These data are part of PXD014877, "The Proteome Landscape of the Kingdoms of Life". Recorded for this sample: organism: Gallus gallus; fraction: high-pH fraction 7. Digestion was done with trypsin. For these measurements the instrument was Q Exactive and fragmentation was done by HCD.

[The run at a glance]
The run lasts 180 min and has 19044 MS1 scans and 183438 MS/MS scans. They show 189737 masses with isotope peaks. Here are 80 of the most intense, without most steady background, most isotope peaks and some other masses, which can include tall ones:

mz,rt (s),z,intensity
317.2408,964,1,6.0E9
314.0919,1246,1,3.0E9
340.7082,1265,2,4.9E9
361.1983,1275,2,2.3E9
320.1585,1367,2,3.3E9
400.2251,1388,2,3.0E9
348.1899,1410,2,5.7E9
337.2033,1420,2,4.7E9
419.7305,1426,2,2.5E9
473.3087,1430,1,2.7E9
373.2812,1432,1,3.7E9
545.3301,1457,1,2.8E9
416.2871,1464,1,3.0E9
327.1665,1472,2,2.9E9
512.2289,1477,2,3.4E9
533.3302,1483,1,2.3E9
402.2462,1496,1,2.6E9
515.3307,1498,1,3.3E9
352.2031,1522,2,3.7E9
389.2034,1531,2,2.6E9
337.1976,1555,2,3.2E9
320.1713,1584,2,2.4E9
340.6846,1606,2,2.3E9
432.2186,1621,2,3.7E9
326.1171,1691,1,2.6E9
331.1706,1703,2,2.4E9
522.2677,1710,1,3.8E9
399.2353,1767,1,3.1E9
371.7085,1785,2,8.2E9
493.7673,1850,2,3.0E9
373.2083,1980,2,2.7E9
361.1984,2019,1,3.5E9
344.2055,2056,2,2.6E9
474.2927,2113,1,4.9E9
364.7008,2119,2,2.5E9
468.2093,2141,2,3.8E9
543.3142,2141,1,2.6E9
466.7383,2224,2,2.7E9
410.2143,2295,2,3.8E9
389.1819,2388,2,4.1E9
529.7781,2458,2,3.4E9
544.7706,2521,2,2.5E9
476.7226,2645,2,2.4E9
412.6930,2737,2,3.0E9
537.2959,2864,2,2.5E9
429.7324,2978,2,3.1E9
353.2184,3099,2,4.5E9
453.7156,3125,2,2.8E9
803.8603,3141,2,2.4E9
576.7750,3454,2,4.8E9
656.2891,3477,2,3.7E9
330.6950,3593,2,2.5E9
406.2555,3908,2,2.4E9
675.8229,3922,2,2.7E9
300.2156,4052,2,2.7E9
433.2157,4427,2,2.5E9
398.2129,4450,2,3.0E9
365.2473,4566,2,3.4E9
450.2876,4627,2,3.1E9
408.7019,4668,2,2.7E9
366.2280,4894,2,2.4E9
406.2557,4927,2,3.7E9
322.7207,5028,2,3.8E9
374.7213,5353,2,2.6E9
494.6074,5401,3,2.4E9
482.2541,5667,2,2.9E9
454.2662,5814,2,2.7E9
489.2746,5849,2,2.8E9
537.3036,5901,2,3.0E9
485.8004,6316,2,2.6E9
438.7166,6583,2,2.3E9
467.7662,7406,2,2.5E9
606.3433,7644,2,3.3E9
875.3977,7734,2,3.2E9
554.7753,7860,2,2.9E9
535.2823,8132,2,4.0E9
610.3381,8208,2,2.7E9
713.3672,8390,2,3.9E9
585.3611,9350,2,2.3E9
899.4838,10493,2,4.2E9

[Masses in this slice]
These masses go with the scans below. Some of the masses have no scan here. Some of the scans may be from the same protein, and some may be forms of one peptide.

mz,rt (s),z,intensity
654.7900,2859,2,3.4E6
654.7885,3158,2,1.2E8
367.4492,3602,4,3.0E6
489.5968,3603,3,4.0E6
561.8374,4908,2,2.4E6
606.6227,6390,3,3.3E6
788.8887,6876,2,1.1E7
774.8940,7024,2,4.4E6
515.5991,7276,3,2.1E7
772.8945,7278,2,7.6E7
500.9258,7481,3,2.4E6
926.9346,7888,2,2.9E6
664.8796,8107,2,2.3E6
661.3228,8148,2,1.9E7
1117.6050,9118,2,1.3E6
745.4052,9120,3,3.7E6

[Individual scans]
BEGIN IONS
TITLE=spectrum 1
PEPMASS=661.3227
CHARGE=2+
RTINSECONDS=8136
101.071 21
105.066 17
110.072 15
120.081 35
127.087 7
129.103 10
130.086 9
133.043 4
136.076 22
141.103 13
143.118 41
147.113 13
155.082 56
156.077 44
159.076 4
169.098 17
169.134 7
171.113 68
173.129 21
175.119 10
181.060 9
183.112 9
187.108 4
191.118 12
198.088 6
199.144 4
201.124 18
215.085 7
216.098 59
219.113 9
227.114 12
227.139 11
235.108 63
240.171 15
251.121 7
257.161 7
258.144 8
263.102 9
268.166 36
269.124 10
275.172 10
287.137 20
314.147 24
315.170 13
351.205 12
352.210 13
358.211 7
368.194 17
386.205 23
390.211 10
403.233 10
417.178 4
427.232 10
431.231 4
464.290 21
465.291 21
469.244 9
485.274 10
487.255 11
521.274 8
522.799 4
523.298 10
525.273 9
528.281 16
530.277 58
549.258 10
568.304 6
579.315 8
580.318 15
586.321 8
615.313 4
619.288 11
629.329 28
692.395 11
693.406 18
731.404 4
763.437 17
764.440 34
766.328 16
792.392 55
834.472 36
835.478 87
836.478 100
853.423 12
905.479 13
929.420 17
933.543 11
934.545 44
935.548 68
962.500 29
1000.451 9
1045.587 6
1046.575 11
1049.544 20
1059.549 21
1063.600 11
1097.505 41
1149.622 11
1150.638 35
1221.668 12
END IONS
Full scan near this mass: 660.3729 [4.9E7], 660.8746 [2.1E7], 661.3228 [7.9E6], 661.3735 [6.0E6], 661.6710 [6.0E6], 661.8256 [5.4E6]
Peak labels: y1 +H (156.077), y2 +A (227.114), y3 +S (314.147), y4 +I (427.232), y5 +T (528.281), y6 +T (629.329), y6^2 (315.170), y7 +Y (792.392), y8 +I (905.479), y9 +G (962.500), y10 +P (1059.549), y10^2 (530.277), b2 +DF (263.102), b4 +PG (417.178), y10-H2O^2 (521.274), a2 (235.108), internal PGI (268.166), internal PGIY (431.231), immonium H (110.072), immonium F (120.081), immonium Y (136.076)
Rank 1: DFPGIYTTISAH
Confidence: 0.99

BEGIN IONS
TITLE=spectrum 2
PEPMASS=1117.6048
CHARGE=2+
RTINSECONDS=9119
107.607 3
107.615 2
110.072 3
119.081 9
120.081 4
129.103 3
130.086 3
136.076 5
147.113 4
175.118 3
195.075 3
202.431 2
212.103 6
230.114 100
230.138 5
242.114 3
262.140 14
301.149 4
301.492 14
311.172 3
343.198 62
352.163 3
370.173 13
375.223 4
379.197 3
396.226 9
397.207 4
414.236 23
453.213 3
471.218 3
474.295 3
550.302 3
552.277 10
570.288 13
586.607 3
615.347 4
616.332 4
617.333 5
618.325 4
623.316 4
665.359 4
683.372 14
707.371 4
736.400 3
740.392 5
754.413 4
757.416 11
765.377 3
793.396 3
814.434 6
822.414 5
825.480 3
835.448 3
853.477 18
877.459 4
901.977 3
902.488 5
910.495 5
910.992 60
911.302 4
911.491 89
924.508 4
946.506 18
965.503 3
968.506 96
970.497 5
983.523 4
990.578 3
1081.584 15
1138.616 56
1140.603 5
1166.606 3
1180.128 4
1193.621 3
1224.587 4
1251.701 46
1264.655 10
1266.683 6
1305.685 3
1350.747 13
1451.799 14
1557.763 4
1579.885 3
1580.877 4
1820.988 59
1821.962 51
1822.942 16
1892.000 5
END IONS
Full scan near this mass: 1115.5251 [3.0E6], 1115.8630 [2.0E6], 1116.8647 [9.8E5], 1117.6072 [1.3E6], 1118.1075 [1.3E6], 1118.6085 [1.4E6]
Peak labels: y1 +K (147.113), y2 +D (262.140), y3 +I (375.223), y4 +V (474.295), y7 +PAD (757.416), y8 +G (814.434), y9 +P (911.491), y10 +G (968.506), y11 +I (1081.584), y12 +G (1138.616), y13 +L (1251.701), y14 +V (1350.747), y15 +T (1451.799), y16 +Q (1579.885), y19 +PGS (1820.988), y19^2 (910.992), y20 +A (1892.000), y20^2 (946.506), b2 +TQ (230.114), b3 +I (343.198), b4 +A (414.236), b10 (983.523), b13 +LGI (1266.683), y1-H2O (129.103), y1-NH3 (130.086), y7-NH3 (740.392), y13-H2O^2 (617.333), y19-H2O^2 (901.977), y19-NH3^2 (902.488), b2-H2O (212.103), b4-H2O (396.226), b4-NH3 (397.207), b6-H2O (550.302), b8-H2O (765.377), b10-H2O (965.503), internal PGS (242.114), internal PGSQ (370.173), internal PGSQT (471.218), internal PGSQTV (570.288), y16 M+1 (1580.877)
Rank 1: TQIAPGSQTVLGIGPGPADVIDK
Confidence: 0.99

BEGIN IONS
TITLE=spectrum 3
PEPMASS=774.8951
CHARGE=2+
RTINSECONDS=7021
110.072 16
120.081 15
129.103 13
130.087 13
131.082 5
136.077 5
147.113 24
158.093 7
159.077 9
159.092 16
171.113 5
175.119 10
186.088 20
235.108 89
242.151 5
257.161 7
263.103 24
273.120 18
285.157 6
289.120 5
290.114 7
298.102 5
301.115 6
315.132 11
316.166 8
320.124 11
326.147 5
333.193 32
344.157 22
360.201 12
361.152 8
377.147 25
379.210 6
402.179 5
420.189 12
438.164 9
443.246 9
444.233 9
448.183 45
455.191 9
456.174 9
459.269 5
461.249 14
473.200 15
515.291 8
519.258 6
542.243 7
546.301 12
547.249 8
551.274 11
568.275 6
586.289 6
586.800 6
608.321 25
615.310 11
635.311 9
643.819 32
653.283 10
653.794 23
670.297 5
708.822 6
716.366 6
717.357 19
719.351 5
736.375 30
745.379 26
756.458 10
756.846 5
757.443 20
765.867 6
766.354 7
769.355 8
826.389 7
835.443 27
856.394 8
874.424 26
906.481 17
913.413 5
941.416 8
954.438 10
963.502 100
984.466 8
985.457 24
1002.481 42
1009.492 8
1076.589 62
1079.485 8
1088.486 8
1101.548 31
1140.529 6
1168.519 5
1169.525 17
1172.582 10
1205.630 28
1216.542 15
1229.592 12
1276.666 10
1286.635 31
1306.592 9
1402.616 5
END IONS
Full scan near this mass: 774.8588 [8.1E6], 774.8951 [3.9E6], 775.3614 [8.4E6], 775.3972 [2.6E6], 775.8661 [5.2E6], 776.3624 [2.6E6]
Peak labels: y1 +R (175.119), y3 +GQ (360.201), y4 +V (459.269), y5 +S (546.301), y6 +W[Trp->Kynurenin] (736.375), y7 +V (835.443), y8 +A (906.481), y9 +G (963.502), y10 +L (1076.589), y11 +E (1205.630), y12 +A (1276.666), b2 +SA (159.077), b3 +N (273.120), b4 +A (344.157), b5 +E (473.200), b6 +L (586.289), y1-NH3 (158.093), y6-NH3 (719.351), b4-H2O (326.147), b5-H2O (455.191), b5-NH3 (456.174), b6-H2O (568.275), b13-NH3 (1229.592), a2 (131.082), internal LGA (242.151), internal VGQ (285.157), internal NAE (315.132), immonium W (159.092)
Rank 1: SANAELGAVW[Trp->Kynurenin]SVGQR
Confidence: 0.90

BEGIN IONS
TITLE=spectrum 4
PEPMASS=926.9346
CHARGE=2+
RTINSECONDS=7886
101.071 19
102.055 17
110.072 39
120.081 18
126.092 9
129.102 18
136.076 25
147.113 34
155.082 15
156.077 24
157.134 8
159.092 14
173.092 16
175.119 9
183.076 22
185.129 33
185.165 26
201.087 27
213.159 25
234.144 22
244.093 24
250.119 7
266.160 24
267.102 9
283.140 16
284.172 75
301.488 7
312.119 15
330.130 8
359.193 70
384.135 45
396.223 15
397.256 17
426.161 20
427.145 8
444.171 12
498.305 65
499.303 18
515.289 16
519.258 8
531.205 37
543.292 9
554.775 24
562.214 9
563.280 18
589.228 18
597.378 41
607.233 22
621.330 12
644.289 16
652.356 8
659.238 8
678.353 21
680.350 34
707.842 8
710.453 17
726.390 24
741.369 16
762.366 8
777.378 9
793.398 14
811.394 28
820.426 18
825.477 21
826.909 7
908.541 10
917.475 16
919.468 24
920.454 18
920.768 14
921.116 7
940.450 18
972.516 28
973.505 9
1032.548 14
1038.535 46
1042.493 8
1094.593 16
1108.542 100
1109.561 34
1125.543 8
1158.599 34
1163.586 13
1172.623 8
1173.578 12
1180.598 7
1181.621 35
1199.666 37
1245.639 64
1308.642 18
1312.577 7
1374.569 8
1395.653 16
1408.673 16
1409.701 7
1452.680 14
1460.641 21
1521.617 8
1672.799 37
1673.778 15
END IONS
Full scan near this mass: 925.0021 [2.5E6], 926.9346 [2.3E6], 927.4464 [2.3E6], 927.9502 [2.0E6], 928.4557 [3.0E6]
Peak labels: y1 +K (147.113), y2 +H (284.172), y3 +I (397.256), y4 +T (498.305), y5 +V (597.378), y6 +I (710.453), y7 +D (825.477), y8 +M[Oxidation] (972.516), y9 +W (1158.599), y10 +S (1245.639), y11 +Y (1408.673), b2 +EA (201.087), b3 +E (330.130), b4 +N (444.171), b5 +Y (607.233), y1-H2O (129.102), y2-H2O (266.160), y9-CH4SO (1094.593), b2-H2O (183.076), b3-H2O (312.119), b4-H2O (426.161), b4-NH3 (427.145), b5-H2O (589.228), a1 (102.055), a2 (173.092), immonium H (110.072), immonium Y (136.076), immonium W (159.092)
Rank 1: EAENYSWM[Oxidation]DIVTIHK as its M+1 isotope
Confidence: 0.99

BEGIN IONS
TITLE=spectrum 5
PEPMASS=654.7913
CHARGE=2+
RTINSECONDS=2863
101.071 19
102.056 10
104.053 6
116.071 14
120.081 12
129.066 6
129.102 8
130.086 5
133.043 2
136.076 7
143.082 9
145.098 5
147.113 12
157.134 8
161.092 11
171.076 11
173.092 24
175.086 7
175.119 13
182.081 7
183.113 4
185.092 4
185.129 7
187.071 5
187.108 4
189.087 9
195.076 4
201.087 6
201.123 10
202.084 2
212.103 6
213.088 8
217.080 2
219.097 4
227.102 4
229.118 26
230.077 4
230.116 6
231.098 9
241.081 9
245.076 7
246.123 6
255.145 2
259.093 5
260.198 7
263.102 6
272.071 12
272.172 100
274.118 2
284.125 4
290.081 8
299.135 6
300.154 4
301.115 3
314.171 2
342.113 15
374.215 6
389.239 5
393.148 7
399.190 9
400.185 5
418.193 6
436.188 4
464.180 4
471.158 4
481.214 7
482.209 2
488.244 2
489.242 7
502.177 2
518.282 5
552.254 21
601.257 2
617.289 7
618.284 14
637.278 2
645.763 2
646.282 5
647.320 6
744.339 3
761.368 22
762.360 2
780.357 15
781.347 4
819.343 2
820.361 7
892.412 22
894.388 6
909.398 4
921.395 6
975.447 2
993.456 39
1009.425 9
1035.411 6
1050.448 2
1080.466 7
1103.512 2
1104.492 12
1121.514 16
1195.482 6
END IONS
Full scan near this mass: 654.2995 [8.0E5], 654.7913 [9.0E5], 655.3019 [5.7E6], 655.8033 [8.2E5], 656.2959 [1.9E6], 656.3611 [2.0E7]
Peak labels: y1 +R (175.119), y2 +P (272.172), y4 +TD (488.244), y5 +E (617.289), y6 +Y (780.357), y7 +N (894.388), y8 +D (1009.425), y9 +A (1080.466), y10 +D (1195.482), b2 +LD (229.118), b3 +A (300.154), y2-NH3 (255.145), a2 (201.123), parent-NH3^2 (646.282), internal ADN (301.115), internal ADNY (464.180), immonium E (102.056), immonium Y (136.076)
Rank 1: LDADNYETDPR
Confidence: 0.99

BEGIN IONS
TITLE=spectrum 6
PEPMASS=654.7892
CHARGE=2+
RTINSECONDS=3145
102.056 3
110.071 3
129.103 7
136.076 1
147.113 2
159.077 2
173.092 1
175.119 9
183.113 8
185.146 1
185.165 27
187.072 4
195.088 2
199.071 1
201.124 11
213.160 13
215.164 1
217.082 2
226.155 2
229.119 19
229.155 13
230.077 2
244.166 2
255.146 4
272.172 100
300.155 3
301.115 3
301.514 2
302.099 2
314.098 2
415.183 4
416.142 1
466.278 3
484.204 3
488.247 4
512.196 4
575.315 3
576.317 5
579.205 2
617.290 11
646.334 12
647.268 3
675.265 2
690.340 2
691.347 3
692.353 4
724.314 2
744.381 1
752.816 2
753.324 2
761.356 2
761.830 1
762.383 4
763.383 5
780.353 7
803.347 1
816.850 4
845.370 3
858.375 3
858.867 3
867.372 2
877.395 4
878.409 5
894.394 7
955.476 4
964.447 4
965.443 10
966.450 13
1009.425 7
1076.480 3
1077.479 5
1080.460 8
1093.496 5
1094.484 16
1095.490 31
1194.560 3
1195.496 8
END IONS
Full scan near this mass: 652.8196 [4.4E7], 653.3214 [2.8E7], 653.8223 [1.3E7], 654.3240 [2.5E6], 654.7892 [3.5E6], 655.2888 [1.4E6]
The same precursor as scan 5, but 5 min later. The peaks in common include scan 5's y2, y4, y5, y6, y7, y8, y9 and y10.
Peak labels: y1 +R (175.119), y2 +P (272.172), y4 +TD (488.247), y5 +E (617.290), y6 +Y (780.353), y7 +N (894.394), y8 +D (1009.425), y9 +A (1080.460), y10 +D (1195.496), b2 +LD (229.119), b3 +A (300.155), b4 +D (415.183), y2-NH3 (255.146), b5-NH3 (512.196), b6-NH3 (675.265), a2 (201.124), internal DA-CO (159.077), internal DA (187.072), internal TD-H2O (199.071), internal TD (217.082), internal DN (230.077), internal ADN (301.115), internal DAD (302.099), internal DADN (416.142), immonium E (102.056), immonium Y (136.076)
Rank 1: LDADNYETDPR
Confidence: 0.99

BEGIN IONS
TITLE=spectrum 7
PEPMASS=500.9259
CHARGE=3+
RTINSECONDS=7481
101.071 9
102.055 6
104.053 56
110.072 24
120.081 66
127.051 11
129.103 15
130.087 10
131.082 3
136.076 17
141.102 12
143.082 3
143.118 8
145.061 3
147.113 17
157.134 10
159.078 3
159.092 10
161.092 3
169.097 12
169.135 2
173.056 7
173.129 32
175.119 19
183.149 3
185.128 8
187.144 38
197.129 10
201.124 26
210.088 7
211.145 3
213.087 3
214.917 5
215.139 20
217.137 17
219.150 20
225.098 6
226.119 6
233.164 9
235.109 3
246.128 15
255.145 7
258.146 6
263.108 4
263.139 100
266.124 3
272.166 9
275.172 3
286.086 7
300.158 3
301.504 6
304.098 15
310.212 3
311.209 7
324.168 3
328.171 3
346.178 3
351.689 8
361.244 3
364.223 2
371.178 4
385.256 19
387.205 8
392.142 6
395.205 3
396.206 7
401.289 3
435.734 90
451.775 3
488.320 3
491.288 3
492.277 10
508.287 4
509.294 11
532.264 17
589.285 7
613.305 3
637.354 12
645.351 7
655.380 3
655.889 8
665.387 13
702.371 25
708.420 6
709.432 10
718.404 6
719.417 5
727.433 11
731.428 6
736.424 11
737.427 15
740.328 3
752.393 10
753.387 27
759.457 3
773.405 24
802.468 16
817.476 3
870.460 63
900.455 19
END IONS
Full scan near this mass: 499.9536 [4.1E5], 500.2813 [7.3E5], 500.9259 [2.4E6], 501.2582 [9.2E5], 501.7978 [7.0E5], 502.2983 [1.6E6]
Peak labels: y1 +R (175.119), y3 +YH[Carbamidomethyl] (532.264), y4 +I (645.351), y5 +G (702.371), y5^2 (351.689), y6 +A (773.405), y6^2 (387.205), y7 +P (870.460), y7^2 (435.734), y8^2 +L (492.277), b2 +GD (173.056), b3 +M (304.098), b3-H2O (286.086), b6-H2O (613.305), a2 (145.061), internal PAG (226.119), internal MIT-H2O (328.171), internal MIT (346.178), immonium M (104.053), immonium H (110.072), immonium Y (136.076)
Rank 1: GDMITLPAGIYH[Carbamidomethyl]R
Confidence: 0.75

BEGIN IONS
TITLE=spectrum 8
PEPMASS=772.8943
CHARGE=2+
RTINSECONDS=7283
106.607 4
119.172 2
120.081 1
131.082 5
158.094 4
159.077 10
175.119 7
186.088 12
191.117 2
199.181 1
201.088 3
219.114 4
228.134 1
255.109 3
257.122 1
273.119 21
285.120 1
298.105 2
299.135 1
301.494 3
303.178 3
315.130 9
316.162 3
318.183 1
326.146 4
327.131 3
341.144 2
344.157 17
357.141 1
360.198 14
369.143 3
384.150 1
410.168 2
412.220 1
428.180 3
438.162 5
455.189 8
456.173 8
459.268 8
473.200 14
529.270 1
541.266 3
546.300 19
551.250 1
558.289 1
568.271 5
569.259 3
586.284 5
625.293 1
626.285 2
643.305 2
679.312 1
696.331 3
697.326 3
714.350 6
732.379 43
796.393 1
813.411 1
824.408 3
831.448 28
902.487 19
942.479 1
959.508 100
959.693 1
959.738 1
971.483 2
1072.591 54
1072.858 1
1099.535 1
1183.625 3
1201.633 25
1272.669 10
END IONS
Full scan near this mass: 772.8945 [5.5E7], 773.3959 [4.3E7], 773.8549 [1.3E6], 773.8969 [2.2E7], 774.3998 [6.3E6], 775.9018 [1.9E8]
Against scan 3, this peptide measures about 4.00 Da lighter. The peaks in common include that scan's b3, b4, b5, b6, y1, y3, y4 and y5. Shifted by that mass: scan 3's y6 to 732.379, y7 to 831.448, y8 to 902.487, y9 to 959.508, y10 to 1072.591.
Peak labels: y1 +R (175.119), y2 +Q (303.178), y3 +G (360.198), y4 +V (459.268), y5 +S (546.300), y6 +W (732.379), y7 +V (831.448), y8 +A (902.487), y9 +G (959.508), y10 +L (1072.591), y11 +E (1201.633), y12 +A (1272.669), b2 +SA (159.077), b3 +N (273.119), b4 +A (344.157), b5 +E (473.200), b6 +L (586.284), b7 +G (643.305), b9 +AV (813.411), y1-NH3 (158.094), y5-NH3 (529.270), y9-NH3 (942.479), y11-H2O (1183.625), b3-H2O (255.109), b4-H2O (326.146), b4-NH3 (327.131), b5-H2O (455.189), b5-NH3 (456.173), b6-H2O (568.271), b6-NH3 (569.259), b7-H2O (625.293), b7-NH3 (626.285), b8-H2O (696.331), a2 (131.082), a4 (316.162), a6 (558.289), internal AN (186.088), internal AE (201.088), internal GAV (228.134), internal ANA (257.122), internal NAE (315.130)
Rank 1: SANAELGAVWSVGQR
Confidence: 0.99

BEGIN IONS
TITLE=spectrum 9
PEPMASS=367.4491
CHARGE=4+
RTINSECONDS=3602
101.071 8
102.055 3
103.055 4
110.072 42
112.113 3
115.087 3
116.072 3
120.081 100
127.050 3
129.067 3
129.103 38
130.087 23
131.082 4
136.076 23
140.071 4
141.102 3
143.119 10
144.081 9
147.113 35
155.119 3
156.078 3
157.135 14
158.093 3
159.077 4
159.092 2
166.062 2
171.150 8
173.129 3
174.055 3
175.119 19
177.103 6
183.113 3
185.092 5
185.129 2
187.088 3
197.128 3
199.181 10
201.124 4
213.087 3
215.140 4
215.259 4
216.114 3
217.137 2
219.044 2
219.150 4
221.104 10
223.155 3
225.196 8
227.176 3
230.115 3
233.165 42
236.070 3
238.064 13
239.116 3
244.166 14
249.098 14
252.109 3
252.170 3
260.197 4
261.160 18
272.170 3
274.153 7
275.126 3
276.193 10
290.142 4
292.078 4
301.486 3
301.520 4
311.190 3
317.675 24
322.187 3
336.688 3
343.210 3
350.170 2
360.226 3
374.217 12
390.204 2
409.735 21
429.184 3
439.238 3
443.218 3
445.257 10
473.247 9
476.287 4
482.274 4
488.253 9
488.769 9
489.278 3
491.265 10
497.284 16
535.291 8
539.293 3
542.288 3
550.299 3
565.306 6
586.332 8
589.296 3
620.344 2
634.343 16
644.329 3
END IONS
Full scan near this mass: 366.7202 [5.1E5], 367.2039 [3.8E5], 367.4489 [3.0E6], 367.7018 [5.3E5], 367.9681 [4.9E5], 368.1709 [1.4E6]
Peak labels: y1 +K (147.113), y3 +NV (360.226), y4 +H (497.284), y5 +H (634.343), y5^2 (317.675), y6^2 +L (374.217), y7^2 +A (409.735), y8^2 +A (445.257), y9^2 +S (488.769), y10^2 +T (539.293), b2 +FI (261.160), b3 +E (390.204), y1-H2O (129.103), y1-NH3 (130.087), a2 (233.165), internal SA-CO (131.082), internal AL-CO (157.135), internal SA (159.077), internal AL (185.129), internal SAA (230.115), internal HN (252.109), internal HH (275.126), internal ALH (322.187), immonium E (102.055), immonium H (110.072), immonium F (120.081)
Rank 1: FIETSAALHHNVK
Confidence: 0.99

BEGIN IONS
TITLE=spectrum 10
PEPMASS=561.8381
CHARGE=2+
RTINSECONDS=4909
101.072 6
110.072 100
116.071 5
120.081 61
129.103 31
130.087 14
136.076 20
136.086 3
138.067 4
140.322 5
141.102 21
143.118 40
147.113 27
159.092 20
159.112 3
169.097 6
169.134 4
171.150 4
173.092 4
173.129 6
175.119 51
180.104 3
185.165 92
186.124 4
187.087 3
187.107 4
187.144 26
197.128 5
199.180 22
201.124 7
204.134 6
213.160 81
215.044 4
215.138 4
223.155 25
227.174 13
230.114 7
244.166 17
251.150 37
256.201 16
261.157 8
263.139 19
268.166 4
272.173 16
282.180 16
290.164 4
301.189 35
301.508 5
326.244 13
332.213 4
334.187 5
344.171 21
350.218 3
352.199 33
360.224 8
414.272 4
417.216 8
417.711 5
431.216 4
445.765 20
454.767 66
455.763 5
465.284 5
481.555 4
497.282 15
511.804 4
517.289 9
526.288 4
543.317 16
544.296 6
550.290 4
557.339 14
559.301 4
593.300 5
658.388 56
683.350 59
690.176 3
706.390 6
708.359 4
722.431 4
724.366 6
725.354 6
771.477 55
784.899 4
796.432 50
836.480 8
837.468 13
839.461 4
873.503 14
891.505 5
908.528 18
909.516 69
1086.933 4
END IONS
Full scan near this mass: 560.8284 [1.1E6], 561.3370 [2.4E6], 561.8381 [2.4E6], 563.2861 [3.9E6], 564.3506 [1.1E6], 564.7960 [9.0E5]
Peak labels: y1 +K (147.113), y2 +G (204.134), y4 +GV (360.224), y5 +H (497.282), y7 +GE (683.350), y8 +L (796.432), y9 +L (909.516), y10^2 +I (511.804), b2 +VI (213.160), b3 +L (326.244), y1-H2O (129.103), y1-NH3 (130.087), y2-H2O (186.124), y2-NH3 (187.107), y9-H2O (891.505), a2 (185.165), immonium H (110.072)
Rank 1: VILLGEHGVGK as its M+1 isotope
Confidence: 0.99

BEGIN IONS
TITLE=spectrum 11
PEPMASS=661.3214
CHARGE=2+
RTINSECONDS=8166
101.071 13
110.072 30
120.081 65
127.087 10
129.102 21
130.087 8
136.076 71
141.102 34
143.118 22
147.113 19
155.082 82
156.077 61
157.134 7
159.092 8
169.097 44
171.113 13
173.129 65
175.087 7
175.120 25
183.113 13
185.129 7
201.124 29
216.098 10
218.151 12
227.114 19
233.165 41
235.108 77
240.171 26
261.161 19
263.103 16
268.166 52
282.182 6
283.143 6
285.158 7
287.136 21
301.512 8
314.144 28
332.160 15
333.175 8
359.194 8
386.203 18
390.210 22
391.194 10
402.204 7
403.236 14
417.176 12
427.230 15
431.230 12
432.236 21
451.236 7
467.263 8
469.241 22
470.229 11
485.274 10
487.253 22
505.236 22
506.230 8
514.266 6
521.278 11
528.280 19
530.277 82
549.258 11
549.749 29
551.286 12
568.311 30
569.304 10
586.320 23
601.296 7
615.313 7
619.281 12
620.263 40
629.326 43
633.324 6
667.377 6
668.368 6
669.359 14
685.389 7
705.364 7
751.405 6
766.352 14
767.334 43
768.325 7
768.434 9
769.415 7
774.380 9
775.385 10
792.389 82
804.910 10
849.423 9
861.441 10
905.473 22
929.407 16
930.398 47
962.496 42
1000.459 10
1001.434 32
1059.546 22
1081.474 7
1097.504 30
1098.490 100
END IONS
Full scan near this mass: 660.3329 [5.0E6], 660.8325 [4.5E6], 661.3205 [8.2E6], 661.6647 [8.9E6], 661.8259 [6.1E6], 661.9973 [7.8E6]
Same precursor as scan 1. Recurring here: that scan's y4, y5, y6, y7, y8, y9, y10 and y10^2.
Peak labels: y1 +H (156.077), y2 +A (227.114), y3 +S (314.144), y4 +I (427.230), y5 +T (528.280), y6 +T (629.326), y7 +Y (792.389), y8 +I (905.473), y9 +G (962.496), y10 +P (1059.546), y10^2 (530.277), b2 +DF (263.103), b4 +PG (417.176), y7-H2O (774.380), y10-H2O^2 (521.278), a2 (235.108), a3 (332.160), internal PGI (268.166), internal PGIY (431.230), internal PGIYTT (633.324), immonium H (110.072), immonium F (120.081), immonium Y (136.076)
Rank 1: DFPGIYTTISAH
Confidence: 0.99

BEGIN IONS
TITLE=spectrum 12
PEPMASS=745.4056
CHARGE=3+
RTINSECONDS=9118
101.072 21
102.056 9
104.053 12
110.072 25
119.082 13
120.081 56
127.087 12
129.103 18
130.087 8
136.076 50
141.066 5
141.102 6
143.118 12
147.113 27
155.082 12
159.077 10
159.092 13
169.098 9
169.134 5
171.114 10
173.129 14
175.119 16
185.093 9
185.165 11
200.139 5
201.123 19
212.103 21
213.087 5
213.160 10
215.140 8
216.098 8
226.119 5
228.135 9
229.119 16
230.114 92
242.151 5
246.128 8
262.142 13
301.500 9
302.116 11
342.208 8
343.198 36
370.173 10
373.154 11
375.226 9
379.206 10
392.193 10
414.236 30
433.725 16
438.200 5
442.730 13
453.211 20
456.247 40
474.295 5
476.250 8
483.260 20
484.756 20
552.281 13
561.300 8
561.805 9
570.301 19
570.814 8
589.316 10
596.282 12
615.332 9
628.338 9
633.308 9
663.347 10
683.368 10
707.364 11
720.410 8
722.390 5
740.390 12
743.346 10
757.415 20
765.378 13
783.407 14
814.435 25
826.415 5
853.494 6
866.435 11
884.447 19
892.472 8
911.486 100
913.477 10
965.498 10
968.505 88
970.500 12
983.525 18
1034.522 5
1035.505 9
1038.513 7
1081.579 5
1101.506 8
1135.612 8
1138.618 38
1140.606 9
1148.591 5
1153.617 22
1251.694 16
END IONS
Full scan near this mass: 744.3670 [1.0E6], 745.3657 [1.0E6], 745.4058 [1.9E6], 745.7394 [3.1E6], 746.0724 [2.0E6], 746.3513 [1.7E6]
Same neutral mass as scan 2, at another charge and at about the same time. Recurring here: that scan's y4, y7, y8, y9, y10, y11, y12 and y13.
Peak labels: y1 +K (147.113), y2 +D (262.142), y3 +I (375.226), y4 +V (474.295), y5 +D (589.316), y7 +PA (757.415), y7^2 (379.206), y8 +G (814.435), y9 +P (911.486), y9^2 (456.247), y10 +G (968.505), y10^2 (484.756), y11 +I (1081.579), y12 +G (1138.618), y13 +L (1251.694), b2 +TQ (230.114), b3 +I (343.198), b4 +A (414.236), b8 (783.407), b9 +T (884.447), b10 +V (983.525), b12 +LG (1153.617), y1-H2O (129.103), y1-NH3 (130.087), y7-NH3 (740.390), y10-NH3^2 (476.250), y12-NH3^2 (561.300), b2-H2O (212.103), b2-NH3 (213.087), b8-H2O (765.378), b9-H2O (866.435), b10-H2O (965.498), b12-H2O (1135.612), internal PG-CO (127.087), internal AP-CO (141.102), internal LG-CO (143.118), internal PG (155.082), internal AP (169.098), internal LG (171.114), internal TV-CO (173.129), internal VL-CO (185.165), internal TV (201.123), internal VL (213.160), internal SQ (216.098), internal APG (226.119), internal GIG (228.135), internal ID (229.119), internal QI (242.151), internal PGSQ (370.173), internal PGPAD (438.200), immonium Q (101.072), y12-NH3^2 M+1 (561.805)
Rank 1: TQIAPGSQTVLGIGPGPADVIDK
Confidence: 0.99

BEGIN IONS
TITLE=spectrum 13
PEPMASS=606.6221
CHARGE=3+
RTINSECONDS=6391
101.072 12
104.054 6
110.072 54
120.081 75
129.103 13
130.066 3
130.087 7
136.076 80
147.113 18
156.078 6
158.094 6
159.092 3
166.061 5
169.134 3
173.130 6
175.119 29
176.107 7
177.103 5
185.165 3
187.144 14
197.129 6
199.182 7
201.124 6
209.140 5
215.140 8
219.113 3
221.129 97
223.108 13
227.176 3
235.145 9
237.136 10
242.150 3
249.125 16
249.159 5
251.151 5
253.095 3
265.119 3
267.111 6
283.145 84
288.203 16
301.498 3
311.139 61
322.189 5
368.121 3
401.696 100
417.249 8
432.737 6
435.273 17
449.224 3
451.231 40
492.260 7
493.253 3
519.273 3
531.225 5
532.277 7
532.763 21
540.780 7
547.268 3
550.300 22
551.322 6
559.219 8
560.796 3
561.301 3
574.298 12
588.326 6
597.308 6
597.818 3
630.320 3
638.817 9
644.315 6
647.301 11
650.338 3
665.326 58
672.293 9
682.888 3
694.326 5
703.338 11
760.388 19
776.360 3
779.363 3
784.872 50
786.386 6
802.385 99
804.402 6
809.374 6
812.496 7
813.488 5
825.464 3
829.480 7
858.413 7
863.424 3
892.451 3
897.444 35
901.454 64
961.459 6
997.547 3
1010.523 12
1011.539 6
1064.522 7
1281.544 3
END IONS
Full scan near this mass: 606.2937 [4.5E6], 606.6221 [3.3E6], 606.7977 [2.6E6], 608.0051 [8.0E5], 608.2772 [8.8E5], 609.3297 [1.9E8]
Peak labels: y1 +R (175.119), y2 +I (288.203), y3 +E (417.249), y4 +D (532.277), y5 +D (647.301), y6 +L (760.388), y7 +H (897.444), y7^2 (449.224), y8 +L (1010.523), y9^2 +H (574.298), y10^2 +E (638.817), y11^2 +E (703.338), y12^2 +Y (784.872), y13^2 +F (858.413), b2 +TF (249.125), y1-NH3 (158.094), y11-H2O^2 (694.326), y12-NH3^2 (776.360), a2 (221.129), internal YEEH (559.219), immonium H (110.072), immonium F (120.081), immonium Y (136.076)
Rank 1: TFYEEHLHLDDEIR as its M+1 isotope
Confidence: 0.99

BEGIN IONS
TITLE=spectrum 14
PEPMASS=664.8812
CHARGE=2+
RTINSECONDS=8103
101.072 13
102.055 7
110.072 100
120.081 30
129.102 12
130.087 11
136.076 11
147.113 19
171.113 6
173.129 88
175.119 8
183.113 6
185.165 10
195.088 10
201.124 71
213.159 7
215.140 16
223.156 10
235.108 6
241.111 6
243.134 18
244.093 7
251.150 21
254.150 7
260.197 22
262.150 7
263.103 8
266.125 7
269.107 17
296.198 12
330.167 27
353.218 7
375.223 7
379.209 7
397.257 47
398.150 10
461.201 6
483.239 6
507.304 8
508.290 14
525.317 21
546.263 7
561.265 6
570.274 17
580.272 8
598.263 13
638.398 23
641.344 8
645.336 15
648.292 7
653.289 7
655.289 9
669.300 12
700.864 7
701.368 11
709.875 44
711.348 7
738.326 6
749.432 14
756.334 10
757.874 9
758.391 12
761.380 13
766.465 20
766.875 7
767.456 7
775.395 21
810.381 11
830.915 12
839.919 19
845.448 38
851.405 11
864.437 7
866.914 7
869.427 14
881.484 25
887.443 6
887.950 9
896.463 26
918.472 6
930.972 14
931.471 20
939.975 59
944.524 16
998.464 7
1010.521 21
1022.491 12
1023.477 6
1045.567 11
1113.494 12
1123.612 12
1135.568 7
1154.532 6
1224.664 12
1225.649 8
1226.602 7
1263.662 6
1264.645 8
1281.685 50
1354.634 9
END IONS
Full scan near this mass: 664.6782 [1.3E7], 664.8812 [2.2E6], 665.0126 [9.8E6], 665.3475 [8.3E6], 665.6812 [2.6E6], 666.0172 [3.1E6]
Peak labels: y1 +R (175.119), y5 (546.263), y6 +V (645.336), y8 +SL (845.448), y9 +V (944.524), y10 +T (1045.567), b2 +LG (171.113), immonium Q (101.072)
Rank 1: LGLTVSLVQDAGR
Confidence: 0.90
Likely co-fragmented peptide: ISIEMHGTLEDQLQHLK, 3+, precursor 664.68. Ions: y1 (147.113), b2 (201.124), y2 (260.197), y3 (397.257), y4 (525.317), y5 (638.398), b6 (711.348), y7 (881.484), y8 (1010.521), y9 (1123.612), y10 (1224.664), y11 (1281.685), b12 (1354.634)

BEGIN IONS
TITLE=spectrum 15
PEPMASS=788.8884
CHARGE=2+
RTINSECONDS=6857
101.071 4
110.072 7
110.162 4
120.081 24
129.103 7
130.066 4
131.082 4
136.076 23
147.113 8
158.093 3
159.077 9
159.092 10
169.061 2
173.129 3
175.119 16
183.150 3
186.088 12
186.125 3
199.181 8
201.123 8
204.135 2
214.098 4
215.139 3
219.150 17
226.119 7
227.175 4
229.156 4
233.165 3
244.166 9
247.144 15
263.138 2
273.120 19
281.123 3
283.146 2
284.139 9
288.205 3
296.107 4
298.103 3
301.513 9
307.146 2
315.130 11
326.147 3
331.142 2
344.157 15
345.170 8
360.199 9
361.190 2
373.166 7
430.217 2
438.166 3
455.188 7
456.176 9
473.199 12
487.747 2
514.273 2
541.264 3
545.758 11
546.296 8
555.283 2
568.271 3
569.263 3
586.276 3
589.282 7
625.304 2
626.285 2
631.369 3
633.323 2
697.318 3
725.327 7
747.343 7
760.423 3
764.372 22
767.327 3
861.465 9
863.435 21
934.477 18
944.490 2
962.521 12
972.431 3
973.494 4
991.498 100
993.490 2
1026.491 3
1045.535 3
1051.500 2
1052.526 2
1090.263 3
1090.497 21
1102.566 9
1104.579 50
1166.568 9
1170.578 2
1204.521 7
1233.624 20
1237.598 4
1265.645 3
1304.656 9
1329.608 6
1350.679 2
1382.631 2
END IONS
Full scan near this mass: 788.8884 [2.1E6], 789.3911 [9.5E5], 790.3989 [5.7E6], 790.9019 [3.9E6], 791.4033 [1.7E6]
Against scan 8, the neutral mass is about 31.99 Da heavier. Recurring here: that scan's b2, b3, b4, b5, y1, y3 and y5. Moved by the same mass: scan 8's y6 to 764.372, y7 to 863.435, y8 to 934.477, y9 to 991.498, y10 to 1104.579.
Peak labels: y1 +R (175.119), y3 +GQ (360.199), y5 +SV (546.296), y6 +W[Dioxidation] (764.372), y7 +V (863.435), y8 +A (934.477), y9 +G (991.498), y10 +L (1104.579), y11 +E (1233.624), y12 +A (1304.656), b2 +SA (159.077), b3 +N (273.120), b4 +A (344.157), b5 +E (473.199), y1-NH3 (158.093), y6-NH3 (747.343), y9-H2O (973.494), b4-H2O (326.147), b5-H2O (455.188), b5-NH3 (456.176), b6-H2O (568.271), b6-NH3 (569.263), b7-NH3 (626.285), b8-NH3 (697.318), a2 (131.082), internal AN (186.088), internal NAE (315.130), immonium Q (101.071), immonium W (159.092)
Rank 1: SANAELGAVW[Dioxidation]SVGQR
Confidence: 0.90

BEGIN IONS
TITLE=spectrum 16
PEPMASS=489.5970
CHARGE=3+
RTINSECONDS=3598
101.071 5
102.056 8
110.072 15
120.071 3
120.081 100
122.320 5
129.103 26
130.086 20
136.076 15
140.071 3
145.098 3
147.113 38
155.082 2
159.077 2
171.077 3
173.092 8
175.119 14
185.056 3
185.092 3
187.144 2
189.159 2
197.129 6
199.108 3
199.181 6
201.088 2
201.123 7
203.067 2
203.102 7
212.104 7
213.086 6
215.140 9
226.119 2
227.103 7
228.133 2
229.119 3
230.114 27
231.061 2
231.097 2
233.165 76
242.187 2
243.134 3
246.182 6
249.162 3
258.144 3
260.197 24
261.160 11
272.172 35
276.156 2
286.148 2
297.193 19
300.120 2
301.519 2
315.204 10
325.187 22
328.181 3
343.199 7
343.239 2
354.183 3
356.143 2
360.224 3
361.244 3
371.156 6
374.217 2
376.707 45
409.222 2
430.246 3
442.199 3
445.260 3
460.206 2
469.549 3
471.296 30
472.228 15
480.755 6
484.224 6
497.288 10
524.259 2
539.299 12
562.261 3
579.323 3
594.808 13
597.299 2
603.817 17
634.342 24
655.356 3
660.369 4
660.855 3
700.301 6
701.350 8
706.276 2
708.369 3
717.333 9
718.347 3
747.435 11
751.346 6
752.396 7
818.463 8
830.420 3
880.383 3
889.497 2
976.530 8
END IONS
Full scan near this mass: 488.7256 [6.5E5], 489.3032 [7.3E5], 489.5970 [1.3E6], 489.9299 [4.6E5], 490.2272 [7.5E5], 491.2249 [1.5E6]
Same neutral mass as scan 9, in a different charge state and at about the same time. Shared peaks include that scan's b2, y1, y3, y4, y5, y6^2, y8^2 and y10^2.
Peak labels: y1 +K (147.113), y2 +V (246.182), y3 +N (360.224), y4 +H (497.288), y5 +H (634.342), y6 +L (747.435), y6^2 (374.217), y7 +A (818.463), y8 +A (889.497), y8^2 (445.260), y9 +S (976.530), y10^2 +T (539.299), y11^2 +E (603.817), y12^2 +I (660.369), b2 +FI (261.160), y1-H2O (129.103), y1-NH3 (130.086), y3-NH3 (343.199), y11-H2O^2 (594.808), a2 (233.165), internal SA (159.077), internal ET-CO (203.102), internal SAA-H2O (212.104), internal ET-H2O (213.086), internal IE-CO (215.140), internal SAA (230.114), internal ET (231.097), internal IE (243.134), immonium E (102.056), immonium H (110.072), immonium F (120.081)
Rank 1: FIETSAALHHNVK
Confidence: 0.99

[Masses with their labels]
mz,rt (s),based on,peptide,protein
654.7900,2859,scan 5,LDADNYETDPR,ADI1
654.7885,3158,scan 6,LDADNYETDPR,ADI1
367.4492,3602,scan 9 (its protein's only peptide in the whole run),FIETSAALHHNVK,RRAD (rests on one peptide)
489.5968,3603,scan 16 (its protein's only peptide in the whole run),FIETSAALHHNVK,RRAD (rests on one peptide)
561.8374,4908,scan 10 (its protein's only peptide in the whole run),VILLGEHGVGK as its M+1 isotope,RRAD (rests on one peptide)
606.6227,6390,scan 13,TFYEEHLHLDDEIR as its M+1 isotope,ADI1
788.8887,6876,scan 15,SANAELGAVW[Dioxidation]SVGQR,COPS8
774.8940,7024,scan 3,SANAELGAVW[Trp->Kynurenin]SVGQR,COPS8
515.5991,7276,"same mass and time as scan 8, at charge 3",SANAELGAVWSVGQR,COPS8
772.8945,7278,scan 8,SANAELGAVWSVGQR,COPS8
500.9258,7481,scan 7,GDMITLPAGIYH[Carbamidomethyl]R (uncertain),"ADI1, if the peptide is right"
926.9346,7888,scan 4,EAENYSWM[Oxidation]DIVTIHK as its M+1 isotope,ADI1
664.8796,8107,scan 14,LGLTVSLVQDAGR,PTRH2
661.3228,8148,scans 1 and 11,DFPGIYTTISAH,COPS8
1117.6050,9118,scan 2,TQIAPGSQTVLGIGPGPADVIDK,PTRH2
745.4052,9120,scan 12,TQIAPGSQTVLGIGPGPADVIDK,PTRH2

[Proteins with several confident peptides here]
- Scans 1, 3, 8, 11 and 15: 2 peptides of COP9 signalosome complex subunit 8 (COPS8, A0A1D5P6D2). These scans cover residues 89-103 and 108-119 of its 230 residues.
- Scans 2, 12 and 14: 2 peptides of Peptidyl-tRNA hydrolase 2, mitochondrial (PTRH2, E1BWS4). These scans cover residues 128-163 of its 171 residues.
- Scans 4, 5, 6 and 13: 3 peptides of Acireductone dioxygenase (ADI1, Q5ZL43). These scans cover residues 41-51, 57-71 and 83-96 of its 180 residues. Scan 7 may belong here too.
- Scans 9, 10 and 16: 2 peptides of GTP-binding protein (RRAD, A0A8V0Y4Q3). These scans cover residues 89-99 and 224-236 of its 303 residues.